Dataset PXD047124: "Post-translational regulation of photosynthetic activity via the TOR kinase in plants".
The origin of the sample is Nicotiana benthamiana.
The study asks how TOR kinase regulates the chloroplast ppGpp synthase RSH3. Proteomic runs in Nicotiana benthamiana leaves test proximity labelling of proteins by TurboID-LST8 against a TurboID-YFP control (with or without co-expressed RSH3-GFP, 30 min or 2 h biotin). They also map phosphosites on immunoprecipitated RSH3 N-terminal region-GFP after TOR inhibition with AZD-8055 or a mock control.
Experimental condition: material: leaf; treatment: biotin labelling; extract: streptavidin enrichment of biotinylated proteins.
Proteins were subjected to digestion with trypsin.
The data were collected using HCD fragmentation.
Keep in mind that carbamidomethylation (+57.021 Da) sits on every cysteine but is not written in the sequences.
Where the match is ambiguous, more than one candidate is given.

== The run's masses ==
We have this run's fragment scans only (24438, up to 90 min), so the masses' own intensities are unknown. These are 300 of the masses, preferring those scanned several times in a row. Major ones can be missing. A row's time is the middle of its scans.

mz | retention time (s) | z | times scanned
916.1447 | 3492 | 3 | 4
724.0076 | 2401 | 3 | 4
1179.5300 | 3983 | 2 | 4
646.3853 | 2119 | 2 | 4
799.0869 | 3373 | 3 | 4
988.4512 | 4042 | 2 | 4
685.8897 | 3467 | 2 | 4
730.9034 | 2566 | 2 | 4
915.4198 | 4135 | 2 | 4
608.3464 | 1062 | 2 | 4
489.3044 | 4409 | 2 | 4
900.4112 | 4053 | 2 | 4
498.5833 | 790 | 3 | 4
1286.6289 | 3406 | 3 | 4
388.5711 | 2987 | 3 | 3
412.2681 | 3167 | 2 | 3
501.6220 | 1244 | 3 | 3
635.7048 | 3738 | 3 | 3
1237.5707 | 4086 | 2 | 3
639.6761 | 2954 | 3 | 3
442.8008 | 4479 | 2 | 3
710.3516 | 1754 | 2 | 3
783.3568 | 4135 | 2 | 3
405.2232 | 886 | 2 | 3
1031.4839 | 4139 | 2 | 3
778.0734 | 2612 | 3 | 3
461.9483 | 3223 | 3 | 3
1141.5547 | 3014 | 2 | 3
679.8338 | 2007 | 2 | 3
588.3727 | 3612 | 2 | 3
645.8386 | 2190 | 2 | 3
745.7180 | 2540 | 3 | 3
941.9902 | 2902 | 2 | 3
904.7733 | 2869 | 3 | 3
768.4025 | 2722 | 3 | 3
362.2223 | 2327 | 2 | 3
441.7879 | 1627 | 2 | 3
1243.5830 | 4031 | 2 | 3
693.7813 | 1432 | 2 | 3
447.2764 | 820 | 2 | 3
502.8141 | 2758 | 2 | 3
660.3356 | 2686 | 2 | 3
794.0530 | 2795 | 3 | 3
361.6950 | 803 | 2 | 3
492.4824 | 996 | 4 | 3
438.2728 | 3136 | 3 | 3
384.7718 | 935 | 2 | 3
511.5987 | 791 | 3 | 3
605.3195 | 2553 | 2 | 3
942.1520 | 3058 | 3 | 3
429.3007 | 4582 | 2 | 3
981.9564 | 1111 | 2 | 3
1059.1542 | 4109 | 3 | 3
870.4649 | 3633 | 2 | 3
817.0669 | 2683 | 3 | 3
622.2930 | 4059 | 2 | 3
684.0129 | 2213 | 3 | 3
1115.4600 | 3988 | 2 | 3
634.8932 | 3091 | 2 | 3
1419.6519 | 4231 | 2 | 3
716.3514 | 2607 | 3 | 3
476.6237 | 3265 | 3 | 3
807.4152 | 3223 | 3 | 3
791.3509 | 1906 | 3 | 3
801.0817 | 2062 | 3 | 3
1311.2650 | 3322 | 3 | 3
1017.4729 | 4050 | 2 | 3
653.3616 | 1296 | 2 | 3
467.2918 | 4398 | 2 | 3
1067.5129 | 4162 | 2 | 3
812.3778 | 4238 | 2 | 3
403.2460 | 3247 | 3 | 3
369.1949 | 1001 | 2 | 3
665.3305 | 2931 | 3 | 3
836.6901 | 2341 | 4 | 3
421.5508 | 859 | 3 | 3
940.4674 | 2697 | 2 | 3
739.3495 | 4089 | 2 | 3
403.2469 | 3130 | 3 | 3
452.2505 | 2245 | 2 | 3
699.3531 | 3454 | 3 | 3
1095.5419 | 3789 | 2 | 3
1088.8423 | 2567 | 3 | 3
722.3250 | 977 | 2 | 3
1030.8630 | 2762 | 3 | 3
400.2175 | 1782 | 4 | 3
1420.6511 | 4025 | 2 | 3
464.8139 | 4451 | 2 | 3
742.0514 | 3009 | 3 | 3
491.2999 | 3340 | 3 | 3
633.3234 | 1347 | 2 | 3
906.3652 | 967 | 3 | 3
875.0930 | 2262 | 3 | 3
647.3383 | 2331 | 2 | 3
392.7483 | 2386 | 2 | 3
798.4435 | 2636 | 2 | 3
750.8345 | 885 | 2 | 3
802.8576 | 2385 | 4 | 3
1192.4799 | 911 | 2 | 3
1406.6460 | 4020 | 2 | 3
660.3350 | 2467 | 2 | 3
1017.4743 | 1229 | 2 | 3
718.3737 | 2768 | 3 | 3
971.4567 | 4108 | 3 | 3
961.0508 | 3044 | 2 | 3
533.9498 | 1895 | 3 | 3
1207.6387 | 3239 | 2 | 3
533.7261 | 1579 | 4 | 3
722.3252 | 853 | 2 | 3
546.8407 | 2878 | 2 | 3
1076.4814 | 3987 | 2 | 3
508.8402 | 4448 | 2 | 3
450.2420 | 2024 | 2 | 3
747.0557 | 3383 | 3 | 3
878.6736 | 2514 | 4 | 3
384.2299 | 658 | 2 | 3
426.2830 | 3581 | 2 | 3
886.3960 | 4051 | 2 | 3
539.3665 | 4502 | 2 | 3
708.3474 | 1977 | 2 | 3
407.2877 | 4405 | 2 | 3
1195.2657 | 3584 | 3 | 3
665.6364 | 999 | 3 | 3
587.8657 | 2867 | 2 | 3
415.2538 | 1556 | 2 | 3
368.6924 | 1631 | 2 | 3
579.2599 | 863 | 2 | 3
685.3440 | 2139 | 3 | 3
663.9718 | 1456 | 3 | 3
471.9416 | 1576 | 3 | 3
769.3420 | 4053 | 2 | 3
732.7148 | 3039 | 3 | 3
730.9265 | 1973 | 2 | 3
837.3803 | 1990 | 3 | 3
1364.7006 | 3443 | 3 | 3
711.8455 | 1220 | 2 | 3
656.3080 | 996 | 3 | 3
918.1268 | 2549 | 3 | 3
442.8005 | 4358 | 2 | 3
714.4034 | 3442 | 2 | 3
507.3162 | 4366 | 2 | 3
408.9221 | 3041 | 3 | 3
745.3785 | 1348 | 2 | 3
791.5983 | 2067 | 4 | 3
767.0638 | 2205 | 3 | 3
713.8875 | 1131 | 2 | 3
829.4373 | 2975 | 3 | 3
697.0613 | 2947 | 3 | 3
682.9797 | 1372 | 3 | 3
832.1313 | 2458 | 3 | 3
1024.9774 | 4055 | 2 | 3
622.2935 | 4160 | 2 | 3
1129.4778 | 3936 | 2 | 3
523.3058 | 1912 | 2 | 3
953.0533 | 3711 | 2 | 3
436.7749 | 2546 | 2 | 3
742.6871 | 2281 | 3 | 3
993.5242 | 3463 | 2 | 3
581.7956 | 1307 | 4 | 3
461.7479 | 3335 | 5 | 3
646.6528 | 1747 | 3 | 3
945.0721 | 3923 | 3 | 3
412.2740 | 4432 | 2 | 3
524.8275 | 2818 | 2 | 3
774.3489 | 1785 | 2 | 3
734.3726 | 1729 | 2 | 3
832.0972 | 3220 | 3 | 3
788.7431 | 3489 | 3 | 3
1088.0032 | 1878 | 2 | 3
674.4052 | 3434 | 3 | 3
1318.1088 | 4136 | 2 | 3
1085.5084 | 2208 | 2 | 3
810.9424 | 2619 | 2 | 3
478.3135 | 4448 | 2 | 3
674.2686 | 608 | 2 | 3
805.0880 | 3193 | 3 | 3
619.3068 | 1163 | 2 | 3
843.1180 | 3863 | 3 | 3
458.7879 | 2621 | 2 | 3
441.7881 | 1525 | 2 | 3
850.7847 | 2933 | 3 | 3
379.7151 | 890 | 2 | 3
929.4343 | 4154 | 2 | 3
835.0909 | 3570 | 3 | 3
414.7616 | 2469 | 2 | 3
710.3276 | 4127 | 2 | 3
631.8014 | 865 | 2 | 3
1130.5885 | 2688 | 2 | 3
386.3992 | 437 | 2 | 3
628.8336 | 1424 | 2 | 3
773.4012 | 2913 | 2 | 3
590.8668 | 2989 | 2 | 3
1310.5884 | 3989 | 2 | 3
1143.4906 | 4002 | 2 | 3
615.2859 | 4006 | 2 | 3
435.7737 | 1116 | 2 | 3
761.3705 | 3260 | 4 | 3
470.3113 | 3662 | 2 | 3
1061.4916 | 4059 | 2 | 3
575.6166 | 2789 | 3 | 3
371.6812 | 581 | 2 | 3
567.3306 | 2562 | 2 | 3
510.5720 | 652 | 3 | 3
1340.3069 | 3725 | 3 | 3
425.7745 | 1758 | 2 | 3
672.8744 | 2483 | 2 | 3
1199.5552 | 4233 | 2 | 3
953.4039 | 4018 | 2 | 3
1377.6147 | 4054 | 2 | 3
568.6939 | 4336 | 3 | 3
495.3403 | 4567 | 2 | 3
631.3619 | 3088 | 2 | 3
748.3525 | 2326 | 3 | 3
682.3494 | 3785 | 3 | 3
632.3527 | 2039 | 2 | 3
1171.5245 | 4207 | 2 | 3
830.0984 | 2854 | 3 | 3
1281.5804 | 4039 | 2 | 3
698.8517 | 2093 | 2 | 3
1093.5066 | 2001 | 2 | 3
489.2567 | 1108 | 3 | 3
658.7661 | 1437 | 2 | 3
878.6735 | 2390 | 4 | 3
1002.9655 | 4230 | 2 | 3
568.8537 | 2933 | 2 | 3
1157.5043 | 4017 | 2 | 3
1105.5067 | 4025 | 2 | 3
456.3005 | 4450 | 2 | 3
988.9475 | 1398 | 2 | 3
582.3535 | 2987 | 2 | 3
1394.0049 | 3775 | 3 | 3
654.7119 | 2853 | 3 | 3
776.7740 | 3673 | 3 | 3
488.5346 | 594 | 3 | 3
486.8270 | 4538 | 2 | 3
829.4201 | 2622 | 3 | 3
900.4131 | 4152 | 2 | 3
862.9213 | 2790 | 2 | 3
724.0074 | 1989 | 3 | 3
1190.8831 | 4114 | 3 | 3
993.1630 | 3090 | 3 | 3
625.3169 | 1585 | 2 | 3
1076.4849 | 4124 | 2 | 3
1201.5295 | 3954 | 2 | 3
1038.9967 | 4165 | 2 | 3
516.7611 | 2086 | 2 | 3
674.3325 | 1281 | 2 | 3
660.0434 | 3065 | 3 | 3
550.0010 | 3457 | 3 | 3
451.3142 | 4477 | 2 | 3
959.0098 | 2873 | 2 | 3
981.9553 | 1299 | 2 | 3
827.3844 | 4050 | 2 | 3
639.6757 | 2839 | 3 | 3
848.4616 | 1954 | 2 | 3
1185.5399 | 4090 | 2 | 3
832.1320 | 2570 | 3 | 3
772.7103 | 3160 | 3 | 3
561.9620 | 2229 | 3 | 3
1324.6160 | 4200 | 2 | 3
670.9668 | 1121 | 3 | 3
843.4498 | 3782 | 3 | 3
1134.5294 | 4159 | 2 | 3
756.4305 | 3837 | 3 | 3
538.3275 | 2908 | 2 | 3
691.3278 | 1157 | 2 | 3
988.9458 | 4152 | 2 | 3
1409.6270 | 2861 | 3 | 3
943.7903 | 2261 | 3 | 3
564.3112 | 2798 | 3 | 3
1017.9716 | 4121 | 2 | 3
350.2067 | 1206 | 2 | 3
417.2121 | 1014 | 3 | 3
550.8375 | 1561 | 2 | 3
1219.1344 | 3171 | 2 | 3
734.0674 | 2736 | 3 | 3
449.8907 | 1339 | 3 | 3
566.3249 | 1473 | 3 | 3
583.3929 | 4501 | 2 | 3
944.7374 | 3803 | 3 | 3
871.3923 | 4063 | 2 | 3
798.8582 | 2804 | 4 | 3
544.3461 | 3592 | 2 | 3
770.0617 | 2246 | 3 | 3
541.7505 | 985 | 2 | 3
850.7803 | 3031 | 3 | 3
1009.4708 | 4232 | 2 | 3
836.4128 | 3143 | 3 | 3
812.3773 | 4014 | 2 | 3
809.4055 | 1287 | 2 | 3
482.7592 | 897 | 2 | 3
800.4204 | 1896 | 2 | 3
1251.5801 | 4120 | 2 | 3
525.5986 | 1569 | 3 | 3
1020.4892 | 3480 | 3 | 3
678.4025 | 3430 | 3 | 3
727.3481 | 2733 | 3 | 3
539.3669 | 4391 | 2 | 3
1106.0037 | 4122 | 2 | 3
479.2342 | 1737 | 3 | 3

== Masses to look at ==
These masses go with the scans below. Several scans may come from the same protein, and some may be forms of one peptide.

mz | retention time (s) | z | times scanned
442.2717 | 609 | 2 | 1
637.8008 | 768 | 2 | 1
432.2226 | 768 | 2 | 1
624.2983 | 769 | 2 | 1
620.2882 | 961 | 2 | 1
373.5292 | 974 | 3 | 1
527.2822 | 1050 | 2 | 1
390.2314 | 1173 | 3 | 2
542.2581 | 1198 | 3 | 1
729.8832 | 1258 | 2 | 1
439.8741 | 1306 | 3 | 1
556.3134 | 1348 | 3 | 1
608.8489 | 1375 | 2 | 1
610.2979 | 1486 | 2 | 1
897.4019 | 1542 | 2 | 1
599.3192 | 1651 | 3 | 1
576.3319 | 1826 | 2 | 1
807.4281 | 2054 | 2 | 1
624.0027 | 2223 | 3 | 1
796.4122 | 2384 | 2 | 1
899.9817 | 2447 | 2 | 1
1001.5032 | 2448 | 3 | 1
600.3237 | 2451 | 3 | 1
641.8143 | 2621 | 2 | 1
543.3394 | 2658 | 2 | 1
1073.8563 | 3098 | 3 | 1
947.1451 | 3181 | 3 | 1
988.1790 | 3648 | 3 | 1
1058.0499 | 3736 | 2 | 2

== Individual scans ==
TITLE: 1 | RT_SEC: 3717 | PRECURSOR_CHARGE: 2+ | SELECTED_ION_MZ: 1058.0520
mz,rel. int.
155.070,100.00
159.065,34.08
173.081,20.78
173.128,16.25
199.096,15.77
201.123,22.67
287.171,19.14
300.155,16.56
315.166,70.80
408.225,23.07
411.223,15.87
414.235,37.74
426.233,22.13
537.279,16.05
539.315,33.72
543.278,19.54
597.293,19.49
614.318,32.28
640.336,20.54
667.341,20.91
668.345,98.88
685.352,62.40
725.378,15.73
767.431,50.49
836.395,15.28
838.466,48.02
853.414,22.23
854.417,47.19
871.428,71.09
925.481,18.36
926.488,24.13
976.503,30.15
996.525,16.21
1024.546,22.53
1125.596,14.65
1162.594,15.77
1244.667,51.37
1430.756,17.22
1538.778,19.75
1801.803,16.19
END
Leading candidate: NSLVEAAWPLGSAIEVASSLT
Estimated confidence: very likely, 90%
Not ruled out: nothing close
Source protein: Apyrase 2-like (LOC104221379, A0A1U7W7V7, Nicotiana sylvestris)
Interpreted peaks: 1244.67 -> y13 | 1430.76 -> y14 | 315.17 -> b3 | 414.24 -> b4 | 543.28 -> b5 | 614.32 -> b6 | 685.35 -> b7 | 871.43 -> b8 | 1538.78 -> b15 | 597.29 -> b6-NH3 | 667.34 -> b7-H2O | 853.41 -> b8-H2O | 854.42 -> b8-NH3 | 287.17 -> a3 | 173.13 -> int. SL-CO | 201.12 -> int. SL | 300.16 -> int. VEA | 426.23 -> int. PLGSA | 539.32 -> int. PLGSAI

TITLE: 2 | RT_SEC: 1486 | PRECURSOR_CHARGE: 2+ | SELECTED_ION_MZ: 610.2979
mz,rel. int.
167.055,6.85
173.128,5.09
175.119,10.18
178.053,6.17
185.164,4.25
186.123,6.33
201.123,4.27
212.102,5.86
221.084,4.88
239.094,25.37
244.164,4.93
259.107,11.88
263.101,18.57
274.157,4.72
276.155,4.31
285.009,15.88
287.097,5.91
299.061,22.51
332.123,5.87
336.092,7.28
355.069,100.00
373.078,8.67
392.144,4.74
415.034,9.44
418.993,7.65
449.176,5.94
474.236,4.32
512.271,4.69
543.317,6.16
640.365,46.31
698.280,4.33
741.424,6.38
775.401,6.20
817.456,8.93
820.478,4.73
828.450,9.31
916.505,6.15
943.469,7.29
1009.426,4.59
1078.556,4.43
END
Leading candidate: (ac)-SFDSTPPAVEK
Estimated confidence: near certain, 99%
Not ruled out: nothing close
Source protein: asparagine--tRNA ligase (LOC104216951, A0A1U7VGB4, Nicotiana sylvestris)
Interpreted peaks: 276.16 -> y2 | 543.32 -> y5 | 640.37 -> y6 | 828.45 -> y8 | 943.47 -> y9 | 392.14 -> b3 | 259.11 -> b2-H2O

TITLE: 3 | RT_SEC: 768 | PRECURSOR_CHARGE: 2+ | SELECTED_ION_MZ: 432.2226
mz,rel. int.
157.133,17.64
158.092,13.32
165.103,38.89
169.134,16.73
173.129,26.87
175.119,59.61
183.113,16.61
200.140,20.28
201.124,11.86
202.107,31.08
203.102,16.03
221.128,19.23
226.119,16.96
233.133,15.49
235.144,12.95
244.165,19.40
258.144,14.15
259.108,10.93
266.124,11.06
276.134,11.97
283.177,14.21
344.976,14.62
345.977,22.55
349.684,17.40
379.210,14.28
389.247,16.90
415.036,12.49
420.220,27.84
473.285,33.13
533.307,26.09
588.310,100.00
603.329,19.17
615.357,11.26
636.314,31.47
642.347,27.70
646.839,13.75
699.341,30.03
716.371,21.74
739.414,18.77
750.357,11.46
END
Leading candidate: FQDAINR
Estimated confidence: near certain, 99%
Not ruled out: nothing close
Source protein: Syntaxin-81-like (LOC104213208, A0A1U7V7L3, Nicotiana sylvestris)
Interpreted peaks: 175.12 -> y1 | 473.29 -> y4 | 588.31 -> y5 | 716.37 -> y6 | 276.13 -> b2 | 158.09 -> y1-NH3 | 699.34 -> y6-NH3 | 349.68 -> y6-H2O^2+ | 259.11 -> b2-NH3

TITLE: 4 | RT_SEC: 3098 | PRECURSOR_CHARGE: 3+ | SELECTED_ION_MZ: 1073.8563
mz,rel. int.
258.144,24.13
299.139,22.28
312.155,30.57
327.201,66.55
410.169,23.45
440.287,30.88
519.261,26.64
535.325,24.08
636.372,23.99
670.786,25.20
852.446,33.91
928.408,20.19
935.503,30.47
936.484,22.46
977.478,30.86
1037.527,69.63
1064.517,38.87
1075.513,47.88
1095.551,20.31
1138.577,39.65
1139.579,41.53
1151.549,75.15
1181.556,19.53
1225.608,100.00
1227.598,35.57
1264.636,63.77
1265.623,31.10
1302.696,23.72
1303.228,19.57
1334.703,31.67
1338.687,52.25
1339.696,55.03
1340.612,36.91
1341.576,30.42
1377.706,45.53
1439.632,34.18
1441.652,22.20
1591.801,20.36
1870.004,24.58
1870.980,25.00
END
Leading candidate: YYTVTGENPDEAVLDTLISTGQSETFLQK
Estimated confidence: very likely, 90%
Not ruled out: nothing close
Source protein: Syntaxin-121 (LOC104214986, A0A1U7VME4, Nicotiana sylvestris)
Interpreted peaks: 535.33 -> y4 | 636.37 -> y5 | 852.45 -> y7 | 1037.53 -> y9 | 519.26 -> y9^2+ | 1138.58 -> y10 | 1225.61 -> y11 | 1338.69 -> y12 | 928.41 -> b8 | 1439.63 -> b13 | 258.14 -> y2-NH3 | 410.17 -> b3-H2O | 299.14 -> a2 | 1139.58 -> y10 iso1 | 1339.70 -> y12 iso1

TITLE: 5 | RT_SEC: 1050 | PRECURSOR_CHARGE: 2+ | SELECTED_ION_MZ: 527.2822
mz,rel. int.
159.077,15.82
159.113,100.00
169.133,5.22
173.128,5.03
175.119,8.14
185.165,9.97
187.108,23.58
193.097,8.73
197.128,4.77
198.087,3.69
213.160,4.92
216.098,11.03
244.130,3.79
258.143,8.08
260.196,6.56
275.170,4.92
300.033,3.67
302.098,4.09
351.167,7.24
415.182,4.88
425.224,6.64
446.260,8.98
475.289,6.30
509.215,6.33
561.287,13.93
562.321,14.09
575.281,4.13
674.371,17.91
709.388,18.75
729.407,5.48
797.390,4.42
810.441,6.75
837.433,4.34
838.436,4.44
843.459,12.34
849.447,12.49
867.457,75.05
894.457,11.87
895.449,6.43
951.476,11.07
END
Leading candidate: SVGTFSSLQK
Estimated confidence: near certain, 99%
Not ruled out: nothing close
Source protein: 6-phosphofructo-2-kinase/fructose-2, 6-bisphosphatase-like (LOC104231387, A0A1U7X715, Nicotiana sylvestris)
Interpreted peaks: 275.17 -> y2 | 475.29 -> y4 | 562.32 -> y5 | 709.39 -> y6 | 810.44 -> y7 | 867.46 -> y8 | 187.11 -> b2 | 244.13 -> b3 | 258.14 -> y2-NH3 | 849.45 -> y8-H2O | 425.22 -> y8-H2O^2+ | 159.11 -> a2 | 159.08 -> int. GT

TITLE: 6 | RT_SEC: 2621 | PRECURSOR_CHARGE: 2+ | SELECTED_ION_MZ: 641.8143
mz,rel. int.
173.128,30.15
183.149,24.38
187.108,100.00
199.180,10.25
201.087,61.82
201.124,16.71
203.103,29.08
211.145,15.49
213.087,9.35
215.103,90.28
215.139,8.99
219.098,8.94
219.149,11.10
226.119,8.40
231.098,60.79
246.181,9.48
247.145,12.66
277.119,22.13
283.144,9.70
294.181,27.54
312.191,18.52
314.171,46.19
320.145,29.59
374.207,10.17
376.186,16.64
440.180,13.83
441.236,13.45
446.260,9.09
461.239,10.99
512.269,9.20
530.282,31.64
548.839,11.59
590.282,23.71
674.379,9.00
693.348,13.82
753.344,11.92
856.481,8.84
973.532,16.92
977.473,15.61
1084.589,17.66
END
Leading candidate: DVVFEYPITEA
Estimated confidence: near certain, 99%
Not ruled out: nothing close
Source protein: 40S ribosomal protein S7 (LOC104233039, A0A1U7XDX1, Nicotiana sylvestris)
Interpreted peaks: 219.10 -> y2 | 320.15 -> y3 | 530.28 -> y5 | 693.35 -> y6 | 215.10 -> b2 | 314.17 -> b3 | 461.24 -> b4 | 590.28 -> b5 | 753.34 -> b6 | 201.09 -> y2-H2O | 512.27 -> y5-H2O | 187.11 -> a2 | 183.15 -> int. PI-CO | 203.10 -> int. TE-CO | 211.15 -> int. PI | 213.09 -> int. TE-H2O | 215.14 -> int. IT | 219.15 -> int. VF-CO | 231.10 -> int. TE | 247.15 -> int. VF | 277.12 -> int. FE | 294.18 -> int. PIT-H2O | 312.19 -> int. PIT | 374.21 -> int. YPI | 376.19 -> int. VFE | 440.18 -> int. FEY | 441.24 -> int. PITE

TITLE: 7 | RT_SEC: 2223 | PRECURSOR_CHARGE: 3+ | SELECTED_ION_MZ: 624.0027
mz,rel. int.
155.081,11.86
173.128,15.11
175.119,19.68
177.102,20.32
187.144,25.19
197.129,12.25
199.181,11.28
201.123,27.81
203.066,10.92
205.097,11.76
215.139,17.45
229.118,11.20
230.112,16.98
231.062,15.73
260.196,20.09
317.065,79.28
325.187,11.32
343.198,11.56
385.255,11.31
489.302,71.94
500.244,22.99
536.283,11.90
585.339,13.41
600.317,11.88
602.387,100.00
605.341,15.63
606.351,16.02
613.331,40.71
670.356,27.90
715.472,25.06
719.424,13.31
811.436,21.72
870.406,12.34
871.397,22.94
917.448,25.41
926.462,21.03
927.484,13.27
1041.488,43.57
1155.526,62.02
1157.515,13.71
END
Leading candidate: DDLRLPTDDNLLTQIK
Estimated confidence: near certain, 99%
Not ruled out: nothing close
Source protein: Eukaryotic translation initiation factor 5A (LOC104234937, A0A1U7XB63, Nicotiana sylvestris)
Interpreted peaks: 260.20 -> y2 | 489.30 -> y4 | 602.39 -> y5 | 715.47 -> y6 | 231.06 -> b2 | 500.24 -> b4 | 613.33 -> b5 | 811.44 -> b7 | 926.46 -> b8 | 1041.49 -> b9 | 1155.53 -> b10 | 203.07 -> a2 | 585.34 -> a5 | 187.14 -> int. LT-CO | 197.13 -> int. LT-H2O | 201.12 -> int. DL-CO | 215.14 -> int. LT | 229.12 -> int. DL | 230.11 -> int. TQ | 325.19 -> int. LTQ-H2O | 343.20 -> int. LTQ

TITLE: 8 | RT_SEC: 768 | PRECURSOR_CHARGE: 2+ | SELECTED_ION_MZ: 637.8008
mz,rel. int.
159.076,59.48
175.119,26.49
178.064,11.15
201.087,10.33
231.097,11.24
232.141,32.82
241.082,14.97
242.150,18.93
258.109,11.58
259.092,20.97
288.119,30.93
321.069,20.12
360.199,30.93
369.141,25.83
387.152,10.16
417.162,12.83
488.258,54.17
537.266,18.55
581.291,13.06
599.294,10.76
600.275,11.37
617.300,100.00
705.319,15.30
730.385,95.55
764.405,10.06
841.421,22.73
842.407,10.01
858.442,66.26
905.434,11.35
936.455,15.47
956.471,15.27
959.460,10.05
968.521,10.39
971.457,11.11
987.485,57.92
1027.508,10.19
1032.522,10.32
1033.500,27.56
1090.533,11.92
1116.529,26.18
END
Leading candidate: SAEEQLEQQGR
Estimated confidence: near certain, 99%
Not ruled out: nothing close
Source protein: LOW QUALITY PROTEIN: myosin heavy chain, cardiac muscle isoform (LOC104250097, A0A1U7YLK7, Nicotiana sylvestris)
Interpreted peaks: 175.12 -> y1 | 232.14 -> y2 | 360.20 -> y3 | 488.26 -> y4 | 617.30 -> y5 | 730.39 -> y6 | 858.44 -> y7 | 987.49 -> y8 | 1116.53 -> y9 | 159.08 -> b2 | 288.12 -> b3 | 417.16 -> b4 | 599.29 -> y5-H2O | 600.28 -> y5-NH3 | 841.42 -> y7-NH3 | 201.09 -> int. AE | 231.10 -> int. EE-CO | 241.08 -> int. EE-H2O | 242.15 -> int. QL | 258.11 -> int. EQ | 259.09 -> int. EE | 369.14 -> int. EEQ-H2O | 387.15 -> int. EEQ

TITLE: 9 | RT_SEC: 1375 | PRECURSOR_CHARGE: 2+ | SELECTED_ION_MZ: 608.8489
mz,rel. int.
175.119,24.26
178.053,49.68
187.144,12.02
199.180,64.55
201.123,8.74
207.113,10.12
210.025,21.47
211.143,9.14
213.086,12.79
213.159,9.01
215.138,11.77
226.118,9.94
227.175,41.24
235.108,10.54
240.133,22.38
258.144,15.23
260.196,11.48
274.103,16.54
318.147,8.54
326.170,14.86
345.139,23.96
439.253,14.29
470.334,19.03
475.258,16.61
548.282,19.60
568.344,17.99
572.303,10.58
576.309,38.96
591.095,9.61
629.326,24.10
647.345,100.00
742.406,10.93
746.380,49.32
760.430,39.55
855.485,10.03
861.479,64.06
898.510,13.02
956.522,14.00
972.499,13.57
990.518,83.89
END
Leading candidate: LLETIATSGGVR
Estimated confidence: near certain, 99%
Not ruled out: nothing close
Source protein: VHS domain-containing protein At3g16270 (LOC104229663, A0A1U7X195, Nicotiana sylvestris)
Interpreted peaks: 175.12 -> y1 | 475.26 -> y5 | 576.31 -> y6 | 647.35 -> y7 | 760.43 -> y8 | 861.48 -> y9 | 990.52 -> y10 | 227.18 -> b2 | 439.25 -> b4-H2O | 199.18 -> a2 | 187.14 -> int. TI-CO | 215.14 -> int. TI

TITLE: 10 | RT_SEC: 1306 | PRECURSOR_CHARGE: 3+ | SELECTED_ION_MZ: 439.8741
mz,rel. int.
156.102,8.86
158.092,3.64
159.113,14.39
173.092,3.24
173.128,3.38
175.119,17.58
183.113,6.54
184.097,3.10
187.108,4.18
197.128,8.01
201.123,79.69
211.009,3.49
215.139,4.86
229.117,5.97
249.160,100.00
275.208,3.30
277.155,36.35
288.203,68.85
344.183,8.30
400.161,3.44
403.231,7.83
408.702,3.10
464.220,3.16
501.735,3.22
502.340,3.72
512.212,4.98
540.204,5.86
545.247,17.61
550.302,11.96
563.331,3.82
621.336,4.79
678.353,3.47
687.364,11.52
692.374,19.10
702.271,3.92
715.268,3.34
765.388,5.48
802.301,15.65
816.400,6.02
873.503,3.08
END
Leading candidate: DISGEEHFDIR
Estimated confidence: near certain, 99%
Not ruled out: nothing close
Source protein: Endoplasmic reticulum-Golgi intermediate compartment protein 3-like (LOC104218896, A0A1U7VI90, Nicotiana sylvestris)
Interpreted peaks: 175.12 -> y1 | 288.20 -> y2 | 403.23 -> y3 | 550.30 -> y4 | 687.36 -> y5 | 344.18 -> y5^2+ | 816.40 -> y6 | 408.70 -> y6^2+ | 501.74 -> y8^2+ | 545.25 -> y9^2+ | 229.12 -> b2 | 158.09 -> y1-NH3 | 464.22 -> y7-H2O^2+ | 201.12 -> a2 | 400.16 -> int. HFD

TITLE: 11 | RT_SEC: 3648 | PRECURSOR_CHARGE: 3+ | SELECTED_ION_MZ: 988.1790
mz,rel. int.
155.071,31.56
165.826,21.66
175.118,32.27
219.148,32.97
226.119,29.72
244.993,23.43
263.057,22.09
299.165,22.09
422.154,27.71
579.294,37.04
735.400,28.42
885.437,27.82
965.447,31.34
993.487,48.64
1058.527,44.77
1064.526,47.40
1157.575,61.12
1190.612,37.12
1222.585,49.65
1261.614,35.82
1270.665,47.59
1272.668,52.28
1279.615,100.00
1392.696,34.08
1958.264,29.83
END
Leading candidate: FVADPQTEGIVLIGEIGGTAEEDAAAFIK as its M+1 isotope
Estimated confidence: very likely, 90%
Not ruled out: nothing close
Source protein: a variant or close relative of Succinate--CoA ligase [ADP-forming] subunit alpha-2, mitochondrial (LOC107791622, A0AC58SW19, Nicotiana tabacum)
Interpreted peaks: 735.40 -> y7 | 993.49 -> y9 | 1064.53 -> y10 | 1222.59 -> y12 | 1279.62 -> y13 | 1392.70 -> y14 | 1058.53 -> b10 | 1157.58 -> b11 | 1270.67 -> b12 | 1261.61 -> y13-H2O | 219.15 -> a2 | 226.12 -> int. PQ

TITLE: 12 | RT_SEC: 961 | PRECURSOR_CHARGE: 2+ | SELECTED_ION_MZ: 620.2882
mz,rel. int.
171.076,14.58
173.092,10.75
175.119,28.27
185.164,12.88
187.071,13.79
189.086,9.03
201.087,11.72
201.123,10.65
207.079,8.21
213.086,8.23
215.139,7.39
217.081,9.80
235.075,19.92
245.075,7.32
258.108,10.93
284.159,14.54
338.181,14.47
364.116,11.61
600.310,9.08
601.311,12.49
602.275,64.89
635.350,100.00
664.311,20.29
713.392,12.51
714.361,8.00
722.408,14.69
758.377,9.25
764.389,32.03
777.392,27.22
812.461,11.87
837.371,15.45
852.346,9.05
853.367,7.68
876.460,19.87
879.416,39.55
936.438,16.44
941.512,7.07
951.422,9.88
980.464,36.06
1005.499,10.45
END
Leading candidate: M(ox)SEVLEM(ox)VNR
Estimated confidence: near certain, 99%
Not ruled out: nothing close
Source protein: non-specific serine/threonine protein kinase (LOC104236293, A0A1U7XNH6, Nicotiana sylvestris)
Interpreted peaks: 175.12 -> y1 | 664.31 -> y5 | 777.39 -> y6 | 876.46 -> y7 | 1005.50 -> y8 | 235.08 -> b2 | 364.12 -> b3 | 852.35 -> b7 | 951.42 -> b8 | 600.31 -> y5-CH4SO | 713.39 -> y6-CH4SO | 812.46 -> y7-CH4SO | 171.08 -> b2-CH4SO | 207.08 -> a2

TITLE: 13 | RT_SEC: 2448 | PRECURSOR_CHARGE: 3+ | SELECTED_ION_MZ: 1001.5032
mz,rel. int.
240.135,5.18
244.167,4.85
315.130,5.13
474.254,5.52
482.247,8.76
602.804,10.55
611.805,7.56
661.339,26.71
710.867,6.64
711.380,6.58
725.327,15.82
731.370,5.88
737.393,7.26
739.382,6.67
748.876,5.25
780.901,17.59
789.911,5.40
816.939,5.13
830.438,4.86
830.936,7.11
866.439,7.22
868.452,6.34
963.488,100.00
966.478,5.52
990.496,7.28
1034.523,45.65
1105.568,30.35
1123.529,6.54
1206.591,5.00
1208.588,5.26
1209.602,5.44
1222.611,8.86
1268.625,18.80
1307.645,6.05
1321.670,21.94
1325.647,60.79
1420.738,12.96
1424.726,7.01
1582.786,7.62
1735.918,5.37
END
Leading candidate: LGPSDGLSHVSTAVVGTVGYAAPEYIQTGR
Estimated confidence: very likely, 90%
Not ruled out: nothing close
Source protein: non-specific serine/threonine protein kinase (LOC104236293, A0A1U7XNH6, Nicotiana sylvestris)
Interpreted peaks: 737.39 -> y6 | 866.44 -> y7 | 1034.52 -> y9 | 1105.57 -> y10 | 1268.63 -> y11 | 1325.65 -> y12 | 1424.73 -> y13 | 1582.79 -> y15 | 963.49 -> b10 | 482.25 -> b10^2+ | 1222.61 -> b13 | 611.81 -> b13^2+ | 1321.67 -> b14 | 661.34 -> b14^2+ | 1420.74 -> b15 | 710.87 -> b15^2+ | 739.38 -> b16^2+ | 789.91 -> b17^2+ | 1307.65 -> y12-H2O | 602.80 -> b13-H2O^2+ | 780.90 -> b17-H2O^2+ | 830.44 -> b18-H2O^2+ | 240.14 -> int. AAP | 830.94 -> b18-H2O^2+ iso1

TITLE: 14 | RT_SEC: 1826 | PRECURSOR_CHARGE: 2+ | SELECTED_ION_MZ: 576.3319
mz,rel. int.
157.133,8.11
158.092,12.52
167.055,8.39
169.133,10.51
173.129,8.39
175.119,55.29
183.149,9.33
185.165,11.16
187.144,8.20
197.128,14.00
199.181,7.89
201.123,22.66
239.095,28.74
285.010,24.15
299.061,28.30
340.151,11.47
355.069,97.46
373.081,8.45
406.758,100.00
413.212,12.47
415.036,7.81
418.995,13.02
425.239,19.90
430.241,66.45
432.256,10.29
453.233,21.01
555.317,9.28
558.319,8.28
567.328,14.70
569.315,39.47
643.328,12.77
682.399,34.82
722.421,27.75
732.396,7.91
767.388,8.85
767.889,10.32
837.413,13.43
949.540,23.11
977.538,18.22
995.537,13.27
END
Leading candidate: (pyro)-QLDLLRPSAR
Estimated confidence: very likely, 90%
Not ruled out: nothing close
Source protein: Uncharacterized protein LOC104233719 (LOC104233719, A0A1U7XET0, Nicotiana sylvestris)
Interpreted peaks: 175.12 -> y1 | 430.24 -> y4 | 406.76 -> y7^2+ | 340.15 -> b3 | 453.23 -> b4 | 722.42 -> b6 | 977.54 -> b9 | 158.09 -> y1-NH3 | 413.21 -> y4-NH3 | 569.32 -> y5-NH3 | 682.40 -> y6-NH3 | 197.13 -> a2 | 425.24 -> a4 | 949.54 -> a9 | 567.33 -> parent-H2O^2+

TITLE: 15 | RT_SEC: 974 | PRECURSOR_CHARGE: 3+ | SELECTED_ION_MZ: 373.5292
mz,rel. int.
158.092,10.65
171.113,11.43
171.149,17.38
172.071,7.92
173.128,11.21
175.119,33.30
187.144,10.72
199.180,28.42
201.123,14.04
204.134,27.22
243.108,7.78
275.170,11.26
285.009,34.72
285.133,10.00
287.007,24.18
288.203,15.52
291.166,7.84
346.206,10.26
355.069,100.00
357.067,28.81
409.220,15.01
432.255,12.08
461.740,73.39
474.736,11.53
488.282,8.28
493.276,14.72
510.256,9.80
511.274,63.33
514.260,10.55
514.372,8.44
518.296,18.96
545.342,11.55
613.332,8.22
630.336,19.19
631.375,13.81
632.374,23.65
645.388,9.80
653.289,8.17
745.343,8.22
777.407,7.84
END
Leading candidate: VAGNFHFAAGK
Estimated confidence: near certain, 99%
Not ruled out: nothing close
Source protein: Endoplasmic reticulum-Golgi intermediate compartment protein 3-like (LOC104218896, A0A1U7VI90, Nicotiana sylvestris)
Interpreted peaks: 204.13 -> y2 | 275.17 -> y3 | 346.21 -> y4 | 493.28 -> y5 | 630.34 -> y6 | 777.41 -> y7 | 474.74 -> y9^2+ | 510.26 -> y10^2+ | 171.11 -> b2

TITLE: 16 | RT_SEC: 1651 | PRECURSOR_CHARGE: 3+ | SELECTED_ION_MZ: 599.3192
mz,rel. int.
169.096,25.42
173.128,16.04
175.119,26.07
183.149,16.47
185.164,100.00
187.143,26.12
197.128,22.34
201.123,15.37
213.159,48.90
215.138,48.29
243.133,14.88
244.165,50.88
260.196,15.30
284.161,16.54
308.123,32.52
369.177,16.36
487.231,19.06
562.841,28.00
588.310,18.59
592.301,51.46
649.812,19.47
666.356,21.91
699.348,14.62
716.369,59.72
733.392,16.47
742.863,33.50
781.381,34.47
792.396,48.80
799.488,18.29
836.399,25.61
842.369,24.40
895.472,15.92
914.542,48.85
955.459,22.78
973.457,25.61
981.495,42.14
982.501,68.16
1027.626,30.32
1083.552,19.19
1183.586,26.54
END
Leading candidate: VIVSVDPLHSDESSALK
Estimated confidence: near certain, 99%
Not ruled out: nothing close
Source protein: Transcription initiation factor IIF subunit beta (LOC104250013, A0A1U7YP37, Nicotiana sylvestris)
Interpreted peaks: 260.20 -> y2 | 836.40 -> y8 | 973.46 -> y9 | 487.23 -> y9^2+ | 1183.59 -> y11 | 592.30 -> y11^2+ | 649.81 -> y12^2+ | 699.35 -> y13^2+ | 742.86 -> y14^2+ | 792.40 -> y15^2+ | 213.16 -> b2 | 201.12 -> y4-NH3^2+ | 185.16 -> a2

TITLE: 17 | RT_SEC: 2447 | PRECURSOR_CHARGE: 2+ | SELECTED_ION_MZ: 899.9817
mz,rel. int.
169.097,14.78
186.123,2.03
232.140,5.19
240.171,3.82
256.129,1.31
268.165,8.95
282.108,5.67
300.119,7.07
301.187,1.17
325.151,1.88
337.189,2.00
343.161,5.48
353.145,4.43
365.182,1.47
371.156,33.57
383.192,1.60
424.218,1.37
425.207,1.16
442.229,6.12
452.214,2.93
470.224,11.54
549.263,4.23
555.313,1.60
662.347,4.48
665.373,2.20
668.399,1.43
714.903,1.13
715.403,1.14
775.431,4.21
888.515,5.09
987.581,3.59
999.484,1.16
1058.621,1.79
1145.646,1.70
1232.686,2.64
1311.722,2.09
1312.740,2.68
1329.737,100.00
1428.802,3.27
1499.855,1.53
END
Leading candidate: DSPAVPSSAVLLLTTDGR
Estimated confidence: near certain, 99%
Not ruled out: nothing close
Source protein: G-type lectin S-receptor-like serine/threonine-protein kinase RLK1 (LOC104235376, A0A1U7XCN4, Nicotiana sylvestris)
Interpreted peaks: 232.14 -> y2 | 549.26 -> y5 | 662.35 -> y6 | 775.43 -> y7 | 888.52 -> y8 | 987.58 -> y9 | 1058.62 -> y10 | 1145.65 -> y11 | 1232.69 -> y12 | 1329.74 -> y13 | 665.37 -> y13^2+ | 1428.80 -> y14 | 714.90 -> y14^2+ | 1499.86 -> y15 | 300.12 -> b3 | 371.16 -> b4 | 470.22 -> b5 | 1311.72 -> y13-H2O | 282.11 -> b3-H2O | 353.15 -> b4-H2O | 452.21 -> b5-H2O | 343.16 -> a4 | 442.23 -> a5 | 169.10 -> int. PA | 256.13 -> int. SPA | 268.17 -> int. PAV | 555.31 -> int. PSSAVL | 715.40 -> y14^2+ iso1

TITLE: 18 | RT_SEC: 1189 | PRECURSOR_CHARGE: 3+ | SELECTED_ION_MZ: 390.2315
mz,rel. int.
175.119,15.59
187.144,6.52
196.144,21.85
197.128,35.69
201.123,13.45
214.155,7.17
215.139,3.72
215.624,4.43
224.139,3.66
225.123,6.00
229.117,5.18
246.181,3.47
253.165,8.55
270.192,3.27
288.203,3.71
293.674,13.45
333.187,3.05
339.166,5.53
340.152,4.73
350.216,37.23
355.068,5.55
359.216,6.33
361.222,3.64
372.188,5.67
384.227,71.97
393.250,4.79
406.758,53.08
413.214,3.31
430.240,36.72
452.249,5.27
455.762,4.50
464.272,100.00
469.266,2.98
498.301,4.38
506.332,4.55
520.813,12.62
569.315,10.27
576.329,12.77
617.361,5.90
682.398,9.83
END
Relative to scan 14, the neutral mass is about 17.02 Da heavier. Shared peaks include scan 14's y1, y4 and y7^2+.
Leading candidate: QLDLLRPSAR
Estimated confidence: near certain, 99%
Not ruled out: nothing close
Source protein: Uncharacterized protein LOC104233719 (LOC104233719, A0A1U7XET0, Nicotiana sylvestris)
Interpreted peaks: 175.12 -> y1 | 333.19 -> y3 | 430.24 -> y4 | 215.62 -> y4^2+ | 293.67 -> y5^2+ | 350.22 -> y6^2+ | 406.76 -> y7^2+ | 464.27 -> y8^2+ | 520.81 -> y9^2+ | 413.21 -> y4-NH3 | 569.32 -> y5-NH3 | 682.40 -> y6-NH3 | 455.76 -> y8-NH3^2+ | 224.14 -> b2-H2O | 225.12 -> b2-NH3 | 339.17 -> b3-H2O | 340.15 -> b3-NH3 | 452.25 -> b4-H2O | 361.22 -> b6-H2O^2+ | 214.16 -> a2 | 384.23 -> parent-H2O^3+ | 201.12 -> int. LD-CO | 229.12 -> int. LD | 270.19 -> int. LR | 498.30 -> int. DLLR

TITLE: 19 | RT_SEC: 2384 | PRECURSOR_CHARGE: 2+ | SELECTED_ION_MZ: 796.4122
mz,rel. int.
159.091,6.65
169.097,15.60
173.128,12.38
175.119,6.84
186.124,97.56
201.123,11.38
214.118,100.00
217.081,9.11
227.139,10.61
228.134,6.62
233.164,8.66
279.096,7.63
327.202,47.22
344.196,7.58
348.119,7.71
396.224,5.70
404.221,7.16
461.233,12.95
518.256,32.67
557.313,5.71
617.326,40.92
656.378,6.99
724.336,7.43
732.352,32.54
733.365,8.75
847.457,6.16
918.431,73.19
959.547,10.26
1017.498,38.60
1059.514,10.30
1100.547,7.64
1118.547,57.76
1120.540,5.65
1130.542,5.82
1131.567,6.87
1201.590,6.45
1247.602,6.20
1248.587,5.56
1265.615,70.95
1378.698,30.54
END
Leading candidate: NVIFTVWDVGGQEK
Estimated confidence: near certain, 99%
Not ruled out: nothing close
Source protein: ADP-ribosylation factor (LOC104216054, A0A1U7VPP5, Nicotiana sylvestris)
Interpreted peaks: 461.23 -> y4 | 518.26 -> y5 | 617.33 -> y6 | 732.35 -> y7 | 918.43 -> y8 | 1017.50 -> y9 | 1118.55 -> y10 | 1265.62 -> y11 | 1378.70 -> y12 | 214.12 -> b2 | 327.20 -> b3 | 1247.60 -> y11-H2O | 1248.59 -> y11-NH3 | 557.31 -> b5-H2O | 656.38 -> b6-H2O | 186.12 -> a2 | 173.13 -> int. TV-CO | 201.12 -> int. TV | 159.09 -> imm. W

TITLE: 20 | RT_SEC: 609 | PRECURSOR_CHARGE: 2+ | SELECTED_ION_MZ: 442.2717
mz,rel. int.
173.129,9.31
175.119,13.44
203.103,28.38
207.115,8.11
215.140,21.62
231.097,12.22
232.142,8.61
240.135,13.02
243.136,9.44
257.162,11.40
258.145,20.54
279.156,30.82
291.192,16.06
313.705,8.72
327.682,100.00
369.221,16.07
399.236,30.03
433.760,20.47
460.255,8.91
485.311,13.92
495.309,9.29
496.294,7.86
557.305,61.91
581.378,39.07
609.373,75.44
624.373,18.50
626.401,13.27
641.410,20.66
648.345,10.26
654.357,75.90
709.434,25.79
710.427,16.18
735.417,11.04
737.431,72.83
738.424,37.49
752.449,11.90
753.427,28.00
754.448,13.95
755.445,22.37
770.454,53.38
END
Leading candidate: IERPLQK
Estimated confidence: near certain, 99%
Not ruled out: nothing close
Source protein: Endoplasmic reticulum-Golgi intermediate compartment protein 3-like (LOC104218896, A0A1U7VI90, Nicotiana sylvestris)
Interpreted peaks: 485.31 -> y4 | 641.41 -> y5 | 770.45 -> y6 | 243.14 -> b2 | 399.24 -> b3 | 496.29 -> b4 | 609.37 -> b5 | 737.43 -> b6 | 369.22 -> b6^2+ | 257.16 -> y2-H2O | 258.15 -> y2-NH3 | 752.45 -> y6-H2O | 753.43 -> y6-NH3 | 240.14 -> b4-NH3^2+ | 215.14 -> a2 | 581.38 -> a5 | 709.43 -> a6 | 433.76 -> parent-NH3^2+ | 495.31 -> int. RPLQ

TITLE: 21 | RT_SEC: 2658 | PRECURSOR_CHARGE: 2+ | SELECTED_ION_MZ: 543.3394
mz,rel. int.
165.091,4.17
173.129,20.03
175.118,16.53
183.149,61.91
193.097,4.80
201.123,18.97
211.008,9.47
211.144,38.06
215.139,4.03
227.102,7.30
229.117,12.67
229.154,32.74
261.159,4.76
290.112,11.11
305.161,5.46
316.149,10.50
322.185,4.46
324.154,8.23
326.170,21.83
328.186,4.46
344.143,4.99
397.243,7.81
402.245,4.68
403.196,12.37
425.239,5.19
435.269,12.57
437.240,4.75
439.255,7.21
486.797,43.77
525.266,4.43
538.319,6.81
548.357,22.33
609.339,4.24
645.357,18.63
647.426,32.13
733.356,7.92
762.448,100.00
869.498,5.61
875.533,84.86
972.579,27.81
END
Leading candidate: LPLDVLIFR
Estimated confidence: near certain, 99%
Not ruled out: nothing close
Source protein: non-specific serine/threonine protein kinase (LOC104247131, A0A1U7YHG5, Nicotiana sylvestris)
Interpreted peaks: 175.12 -> y1 | 322.19 -> y2 | 435.27 -> y3 | 548.36 -> y4 | 647.43 -> y5 | 762.45 -> y6 | 875.53 -> y7 | 972.58 -> y8 | 486.80 -> y8^2+ | 211.14 -> b2 | 439.26 -> b4 | 538.32 -> b5 | 305.16 -> y2-NH3 | 183.15 -> a2 | 201.12 -> int. LD-CO | 229.12 -> int. LD | 261.16 -> int. IF | 326.17 -> int. PLD | 328.19 -> int. LDV | 425.24 -> int. PLDV

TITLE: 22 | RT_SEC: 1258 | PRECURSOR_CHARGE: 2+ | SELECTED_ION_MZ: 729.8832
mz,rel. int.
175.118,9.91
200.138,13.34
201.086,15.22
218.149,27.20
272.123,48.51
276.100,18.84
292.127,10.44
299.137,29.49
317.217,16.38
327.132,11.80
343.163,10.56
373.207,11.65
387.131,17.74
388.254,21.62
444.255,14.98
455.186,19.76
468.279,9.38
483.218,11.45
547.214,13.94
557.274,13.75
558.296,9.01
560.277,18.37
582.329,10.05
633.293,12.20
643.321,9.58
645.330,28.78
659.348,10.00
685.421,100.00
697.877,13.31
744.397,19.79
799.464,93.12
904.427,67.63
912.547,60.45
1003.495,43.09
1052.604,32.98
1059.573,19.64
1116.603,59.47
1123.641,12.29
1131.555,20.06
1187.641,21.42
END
Leading candidate: AAEAGM(ox)INPSLAVAK
Estimated confidence: near certain, 99%
Not ruled out: nothing close
Source protein: Apyrase 2-like (LOC104221379, A0A1U7W7V7, Nicotiana sylvestris)
Interpreted peaks: 218.15 -> y2 | 317.22 -> y3 | 388.25 -> y4 | 685.42 -> y7 | 799.46 -> y8 | 912.55 -> y9 | 1059.57 -> y10 | 1116.60 -> y11 | 1187.64 -> y12 | 272.12 -> b3 | 343.16 -> b4 | 547.21 -> b6 | 200.14 -> y2-H2O | 1052.60 -> y11-CH4SO | 1123.64 -> y12-CH4SO | 483.22 -> b6-CH4SO | 201.09 -> int. AE | 276.10 -> int. AGM(ox) | 468.28 -> int. PSLAV

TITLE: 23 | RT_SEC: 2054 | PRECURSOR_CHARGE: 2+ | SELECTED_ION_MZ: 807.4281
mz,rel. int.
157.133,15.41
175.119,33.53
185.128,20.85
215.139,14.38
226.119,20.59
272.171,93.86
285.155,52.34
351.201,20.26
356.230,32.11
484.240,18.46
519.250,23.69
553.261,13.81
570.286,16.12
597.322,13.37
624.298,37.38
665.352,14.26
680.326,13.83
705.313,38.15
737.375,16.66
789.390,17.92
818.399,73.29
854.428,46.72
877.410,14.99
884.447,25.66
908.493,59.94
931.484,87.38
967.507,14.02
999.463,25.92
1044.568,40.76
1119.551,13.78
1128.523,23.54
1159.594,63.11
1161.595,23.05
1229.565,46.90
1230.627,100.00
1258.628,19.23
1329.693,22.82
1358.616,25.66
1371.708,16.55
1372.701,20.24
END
Leading candidate: IGNVADIIIADQSER
Estimated confidence: near certain, 99%
Not ruled out: nothing close
Source protein: Bifunctional aspartokinase/homoserine dehydrogenase, chloroplastic-like (LOC104226285, A0A1U7WD14, Nicotiana sylvestris)
Interpreted peaks: 175.12 -> y1 | 519.25 -> y4 | 705.31 -> y6 | 818.40 -> y7 | 931.48 -> y8 | 1044.57 -> y9 | 1159.59 -> y10 | 1230.63 -> y11 | 1329.69 -> y12 | 665.35 -> y12^2+ | 285.16 -> b3 | 570.29 -> b6 | 553.26 -> b6-NH3 | 157.13 -> int. IA-CO | 185.13 -> int. IA

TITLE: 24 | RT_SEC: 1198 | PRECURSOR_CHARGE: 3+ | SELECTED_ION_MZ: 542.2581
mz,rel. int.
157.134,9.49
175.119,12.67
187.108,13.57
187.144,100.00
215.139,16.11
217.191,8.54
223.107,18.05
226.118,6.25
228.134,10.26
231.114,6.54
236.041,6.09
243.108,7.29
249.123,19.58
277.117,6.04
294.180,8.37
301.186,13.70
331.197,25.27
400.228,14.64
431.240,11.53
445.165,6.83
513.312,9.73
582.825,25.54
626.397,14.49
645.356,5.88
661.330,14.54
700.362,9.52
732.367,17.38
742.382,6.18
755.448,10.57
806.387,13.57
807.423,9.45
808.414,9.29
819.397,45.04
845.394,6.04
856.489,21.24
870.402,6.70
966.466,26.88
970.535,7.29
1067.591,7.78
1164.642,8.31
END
Leading candidate: TIDSNQFSATEHFK
Estimated confidence: near certain, 99%
Not ruled out: nothing close
Source protein: Endoplasmic reticulum-Golgi intermediate compartment protein 3-like (LOC104218896, A0A1U7VI90, Nicotiana sylvestris)
Interpreted peaks: 294.18 -> y2 | 431.24 -> y3 | 661.33 -> y5 | 732.37 -> y6 | 819.40 -> y7 | 966.47 -> y8 | 215.14 -> b2 | 187.14 -> a2 | 243.11 -> int. NQ | 445.17 -> int. DSNQ

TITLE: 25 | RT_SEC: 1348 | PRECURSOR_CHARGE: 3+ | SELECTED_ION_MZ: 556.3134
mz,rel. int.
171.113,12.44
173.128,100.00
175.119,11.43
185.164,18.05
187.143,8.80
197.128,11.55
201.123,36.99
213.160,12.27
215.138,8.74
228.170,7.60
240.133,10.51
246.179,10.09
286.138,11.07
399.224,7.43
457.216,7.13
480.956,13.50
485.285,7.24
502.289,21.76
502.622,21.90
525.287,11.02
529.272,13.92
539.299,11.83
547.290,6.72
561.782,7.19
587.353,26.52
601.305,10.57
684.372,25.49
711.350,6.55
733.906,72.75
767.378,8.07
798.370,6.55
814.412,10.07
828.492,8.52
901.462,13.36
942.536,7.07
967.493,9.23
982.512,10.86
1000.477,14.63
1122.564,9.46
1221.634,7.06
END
Leading candidate: SIVGRPDGGAGLAGNVVK
Estimated confidence: very likely, 90%
Not ruled out: nothing close
Source protein: asparagine--tRNA ligase (LOC104216951, A0A1U7VGB4, Nicotiana sylvestris)
Interpreted peaks: 246.18 -> y2 | 173.13 -> y3^2+ | 587.35 -> y6 | 828.49 -> y9 | 942.54 -> y11 | 684.37 -> y15^2+ | 733.91 -> y16^2+ | 201.12 -> b2 | 967.49 -> b11 | 228.17 -> y2-H2O | 171.11 -> int. GL | 185.16 -> int. IV-CO | 213.16 -> int. IV

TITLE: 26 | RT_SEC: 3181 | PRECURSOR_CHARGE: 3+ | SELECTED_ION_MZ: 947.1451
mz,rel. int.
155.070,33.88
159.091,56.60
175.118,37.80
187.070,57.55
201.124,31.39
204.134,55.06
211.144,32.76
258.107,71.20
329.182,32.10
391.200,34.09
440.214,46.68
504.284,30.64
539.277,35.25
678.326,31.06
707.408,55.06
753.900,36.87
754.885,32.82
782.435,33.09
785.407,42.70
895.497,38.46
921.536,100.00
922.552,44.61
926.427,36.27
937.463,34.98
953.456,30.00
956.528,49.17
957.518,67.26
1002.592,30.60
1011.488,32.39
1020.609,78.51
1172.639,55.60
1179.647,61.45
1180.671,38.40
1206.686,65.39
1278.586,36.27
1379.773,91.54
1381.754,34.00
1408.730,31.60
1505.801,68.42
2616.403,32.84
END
Leading candidate: ADAVTVLDGN(deam)QEGAYQWVTINYLLGK
Estimated confidence: toss-up, 45%
Not ruled out: ADAVTVLDGNQEGAYQWVTINYLLGK as its M+1 isotope (long shot, 25%); ADAVTVLDGNQ(deam)EGAYQWVTINYLLGK (long shot, 10%); ADAVTVLDGNQEGAYQ(deam)WVTINYLLGK (long shot, 10%)
Either deamidation, or the instrument picked a heavier isotope.
Source protein: Apyrase 2-like (LOC104221379, A0A1U7W7V7, Nicotiana sylvestris)
Interpreted peaks (first sequence): 204.13 -> y2 | 707.41 -> y6 | 921.54 -> y8 | 1020.61 -> y9 | 1206.69 -> y10 | 187.07 -> b2 | 258.11 -> b3 | 785.41 -> b8 | 1002.59 -> y9-H2O | 440.21 -> b5-H2O | 539.28 -> b6-H2O | 329.18 -> int. TIN | 391.20 -> int. INY | 504.28 -> int. INYL | 159.09 -> imm. W

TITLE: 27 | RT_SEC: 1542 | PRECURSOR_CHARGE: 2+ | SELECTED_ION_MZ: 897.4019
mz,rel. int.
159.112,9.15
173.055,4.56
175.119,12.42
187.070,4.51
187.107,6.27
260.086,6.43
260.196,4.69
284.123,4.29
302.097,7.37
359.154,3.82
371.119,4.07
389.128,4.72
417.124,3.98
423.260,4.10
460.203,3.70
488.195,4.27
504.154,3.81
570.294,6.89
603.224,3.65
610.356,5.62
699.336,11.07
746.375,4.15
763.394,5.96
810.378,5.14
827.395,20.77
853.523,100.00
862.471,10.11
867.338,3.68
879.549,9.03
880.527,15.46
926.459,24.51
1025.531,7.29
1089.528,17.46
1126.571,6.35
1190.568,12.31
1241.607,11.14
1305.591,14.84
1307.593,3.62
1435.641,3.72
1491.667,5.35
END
Leading candidate: VSDGEDTYVQEM(ox)YLK as its M+1 isotope
Estimated confidence: near certain, 99%
Not ruled out: nothing close
Source protein: Apyrase 2-like (LOC104221379, A0A1U7W7V7, Nicotiana sylvestris)
Interpreted peaks: 260.20 -> y2 | 423.26 -> y3 | 570.29 -> y4 | 699.34 -> y5 | 827.40 -> y6 | 926.46 -> y7 | 1089.53 -> y8 | 1190.57 -> y9 | 1305.59 -> y10 | 1491.67 -> y12 | 187.11 -> b2 | 359.15 -> b4 | 488.20 -> b5 | 603.22 -> b6 | 867.34 -> b8 | 763.39 -> y6-CH4SO | 810.38 -> y6-NH3 | 1025.53 -> y8-CH4SO | 1126.57 -> y9-CH4SO | 1241.61 -> y10-CH4SO | 284.12 -> b3-H2O | 159.11 -> a2 | 460.20 -> a5 | 173.06 -> int. DG | 187.07 -> int. GE | 260.09 -> int. SDG | 302.10 -> int. DGE | 389.13 -> int. SDGE | 417.12 -> int. DGED

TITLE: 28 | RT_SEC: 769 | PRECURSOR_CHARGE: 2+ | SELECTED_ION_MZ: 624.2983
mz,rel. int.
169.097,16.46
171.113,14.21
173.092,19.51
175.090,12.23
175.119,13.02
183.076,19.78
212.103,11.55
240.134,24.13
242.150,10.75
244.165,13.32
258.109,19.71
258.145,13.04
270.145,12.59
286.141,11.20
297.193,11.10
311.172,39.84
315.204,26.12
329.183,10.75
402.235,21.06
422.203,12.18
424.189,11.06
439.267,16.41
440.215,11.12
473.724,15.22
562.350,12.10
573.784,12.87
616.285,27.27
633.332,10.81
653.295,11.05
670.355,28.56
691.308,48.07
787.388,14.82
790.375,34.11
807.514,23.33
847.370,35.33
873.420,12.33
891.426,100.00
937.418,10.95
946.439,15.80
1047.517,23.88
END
Leading candidate: EAGVTVCESPAK
Estimated confidence: near certain, 99%
Not ruled out: nothing close
Source protein: Succinate--CoA ligase [ADP-forming] subunit alpha-2, mitochondrial (LOC107791622, A0AC58SW19, Nicotiana tabacum)
Interpreted peaks: 315.20 -> y3 | 402.24 -> y4 | 691.31 -> y6 | 790.38 -> y7 | 891.43 -> y8 | 1047.52 -> y10 | 258.11 -> b3 | 297.19 -> y3-H2O | 873.42 -> y8-H2O | 183.08 -> b2-H2O | 440.22 -> b5-H2O | 173.09 -> a2 | 169.10 -> int. PA | 240.13 -> int. GVT-H2O | 258.15 -> int. GVT | 329.18 -> int. AGVT

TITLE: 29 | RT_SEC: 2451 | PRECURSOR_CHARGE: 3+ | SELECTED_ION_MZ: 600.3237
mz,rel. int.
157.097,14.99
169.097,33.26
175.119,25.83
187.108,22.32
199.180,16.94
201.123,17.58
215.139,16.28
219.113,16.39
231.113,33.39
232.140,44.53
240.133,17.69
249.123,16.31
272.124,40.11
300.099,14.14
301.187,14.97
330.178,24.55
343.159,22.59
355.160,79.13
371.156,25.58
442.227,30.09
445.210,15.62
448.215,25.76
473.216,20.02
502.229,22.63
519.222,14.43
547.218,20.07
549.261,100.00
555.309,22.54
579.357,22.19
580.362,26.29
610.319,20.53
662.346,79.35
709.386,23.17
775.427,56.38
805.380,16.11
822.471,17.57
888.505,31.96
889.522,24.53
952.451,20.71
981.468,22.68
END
Same neutral mass as scan 17, in a different charge state and at about the same time. The peaks in common include scan 17's b4, y2, y5, y6, y7 and y8.
Leading candidate: DSPAVPSSAVLLLTTDGR
Estimated confidence: very likely, 90%
Not ruled out: nothing close
Source protein: G-type lectin S-receptor-like serine/threonine-protein kinase RLK1 (LOC104235376, A0A1U7XCN4, Nicotiana sylvestris)
Interpreted peaks: 175.12 -> y1 | 232.14 -> y2 | 448.22 -> y4 | 549.26 -> y5 | 662.35 -> y6 | 775.43 -> y7 | 888.51 -> y8 | 371.16 -> b4 | 272.12 -> a3 | 343.16 -> a4 | 442.23 -> int. PSSAV | 555.31 -> int. PSSAVL

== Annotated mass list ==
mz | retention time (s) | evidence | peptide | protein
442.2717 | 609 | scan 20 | IERPLQK | Endoplasmic reticulum-Golgi intermediate compartment protein 3-like (A0A1U7VI90)
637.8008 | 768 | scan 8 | SAEEQLEQQGR | LOW QUALITY PROTEIN: myosin heavy chain, cardiac muscle isoform (A0A1U7YLK7)
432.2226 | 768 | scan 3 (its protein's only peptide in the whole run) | FQDAINR | Syntaxin-81-like (A0A1U7V7L3) (rests on one peptide)
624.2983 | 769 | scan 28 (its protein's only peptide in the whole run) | EAGVTVCESPAK | Succinate--CoA ligase [ADP-forming] subunit alpha-2, mitochondrial (A0AC58SW19) (rests on one peptide)
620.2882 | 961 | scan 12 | M(ox)SEVLEM(ox)VNR | non-specific serine/threonine protein kinase (A0A1U7XNH6)
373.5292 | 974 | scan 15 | VAGNFHFAAGK | Endoplasmic reticulum-Golgi intermediate compartment protein 3-like (A0A1U7VI90)
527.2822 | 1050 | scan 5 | SVGTFSSLQK | 6-phosphofructo-2-kinase/fructose-2, 6-bisphosphatase-like (A0A1U7X715)
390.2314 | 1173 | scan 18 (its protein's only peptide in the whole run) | QLDLLRPSAR | Uncharacterized protein LOC104233719 (A0A1U7XET0) (rests on one peptide)
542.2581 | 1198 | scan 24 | TIDSNQFSATEHFK | Endoplasmic reticulum-Golgi intermediate compartment protein 3-like (A0A1U7VI90)
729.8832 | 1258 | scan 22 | AAEAGM(ox)INPSLAVAK | Apyrase 2-like (A0A1U7W7V7)
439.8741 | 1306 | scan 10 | DISGEEHFDIR | Endoplasmic reticulum-Golgi intermediate compartment protein 3-like (A0A1U7VI90)
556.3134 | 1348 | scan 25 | SIVGRPDGGAGLAGNVVK | asparagine--tRNA ligase (A0A1U7VGB4)
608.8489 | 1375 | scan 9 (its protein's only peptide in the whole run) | LLETIATSGGVR | VHS domain-containing protein At3g16270 (A0A1U7X195) (rests on one peptide)
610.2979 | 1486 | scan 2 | (ac)-SFDSTPPAVEK | asparagine--tRNA ligase (A0A1U7VGB4)
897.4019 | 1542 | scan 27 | VSDGEDTYVQEM(ox)YLK as its M+1 isotope | Apyrase 2-like (A0A1U7W7V7)
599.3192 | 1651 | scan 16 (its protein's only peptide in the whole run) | VIVSVDPLHSDESSALK | Transcription initiation factor IIF subunit beta (A0A1U7YP37) (rests on one peptide)
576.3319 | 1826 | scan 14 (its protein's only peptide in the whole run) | (pyro)-QLDLLRPSAR | Uncharacterized protein LOC104233719 (A0A1U7XET0) (rests on one peptide)
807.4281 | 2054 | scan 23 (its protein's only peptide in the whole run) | IGNVADIIIADQSER | Bifunctional aspartokinase/homoserine dehydrogenase, chloroplastic-like (A0A1U7WD14) (rests on one peptide)
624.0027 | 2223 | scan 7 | DDLRLPTDDNLLTQIK | Eukaryotic translation initiation factor 5A (A0A1U7XB63)
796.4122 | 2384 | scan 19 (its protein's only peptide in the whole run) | NVIFTVWDVGGQEK | ADP-ribosylation factor (A0A1U7VPP5) (rests on one peptide)
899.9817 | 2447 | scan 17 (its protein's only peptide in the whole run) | DSPAVPSSAVLLLTTDGR | G-type lectin S-receptor-like serine/threonine-protein kinase RLK1 (A0A1U7XCN4) (rests on one peptide)
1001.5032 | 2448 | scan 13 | LGPSDGLSHVSTAVVGTVGYAAPEYIQTGR | non-specific serine/threonine protein kinase (A0A1U7XNH6)
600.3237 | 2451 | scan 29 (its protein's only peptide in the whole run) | DSPAVPSSAVLLLTTDGR | G-type lectin S-receptor-like serine/threonine-protein kinase RLK1 (A0A1U7XCN4) (rests on one peptide)
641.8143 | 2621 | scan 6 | DVVFEYPITEA | 40S ribosomal protein S7 (A0A1U7XDX1)
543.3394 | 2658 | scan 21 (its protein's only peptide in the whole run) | LPLDVLIFR | non-specific serine/threonine protein kinase (A0A1U7YHG5) (rests on one peptide)
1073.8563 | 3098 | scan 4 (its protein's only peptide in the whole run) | YYTVTGENPDEAVLDTLISTGQSETFLQK | Syntaxin-121 (A0A1U7VME4) (rests on one peptide)
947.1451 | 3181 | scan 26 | ADAVTVLDGN(deam)QEGAYQWVTINYLLGK (uncertain) | Apyrase 2-like (A0A1U7W7V7)
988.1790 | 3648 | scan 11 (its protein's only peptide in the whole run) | FVADPQTEGIVLIGEIGGTAEEDAAAFIK as its M+1 isotope | a variant or close relative of Succinate--CoA ligase [ADP-forming] subunit alpha-2, mitochondrial (A0AC58SW19) (rests on one peptide)
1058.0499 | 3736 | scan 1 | NSLVEAAWPLGSAIEVASSLT | Apyrase 2-like (A0A1U7W7V7)

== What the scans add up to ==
- Scans 1, 22, 26 and 27: 4 peptides of Apyrase 2-like (LOC104221379, A0A1U7W7V7, Nicotiana sylvestris). These scans cover residues 183-208, 244-258, 369-383 and 452-472 of its 472 residues.
- Scans 2 and 25: 2 peptides of asparagine--tRNA ligase (LOC104216951, A0A1U7VGB4, Nicotiana sylvestris). These scans cover residues 2-12 and 33-50 of its 582 residues.
- Scans 10, 15, 20 and 24: 4 peptides of Endoplasmic reticulum-Golgi intermediate compartment protein 3-like (LOC104218896, A0A1U7VI90, Nicotiana sylvestris). These scans cover residues 91-101, 128-134, 214-224 and 298-311 of its 386 residues.
- Scans 11 and 28: 2 peptides of Succinate--CoA ligase [ADP-forming] subunit alpha-2, mitochondrial (LOC107791622, A0AC58SW19, Nicotiana tabacum) or of its close relatives.
- Scans 12 and 13: 2 peptides of non-specific serine/threonine protein kinase (LOC104236293, A0A1U7XNH6, Nicotiana sylvestris). These scans cover residues 244-273 and 360-369 of its 432 residues.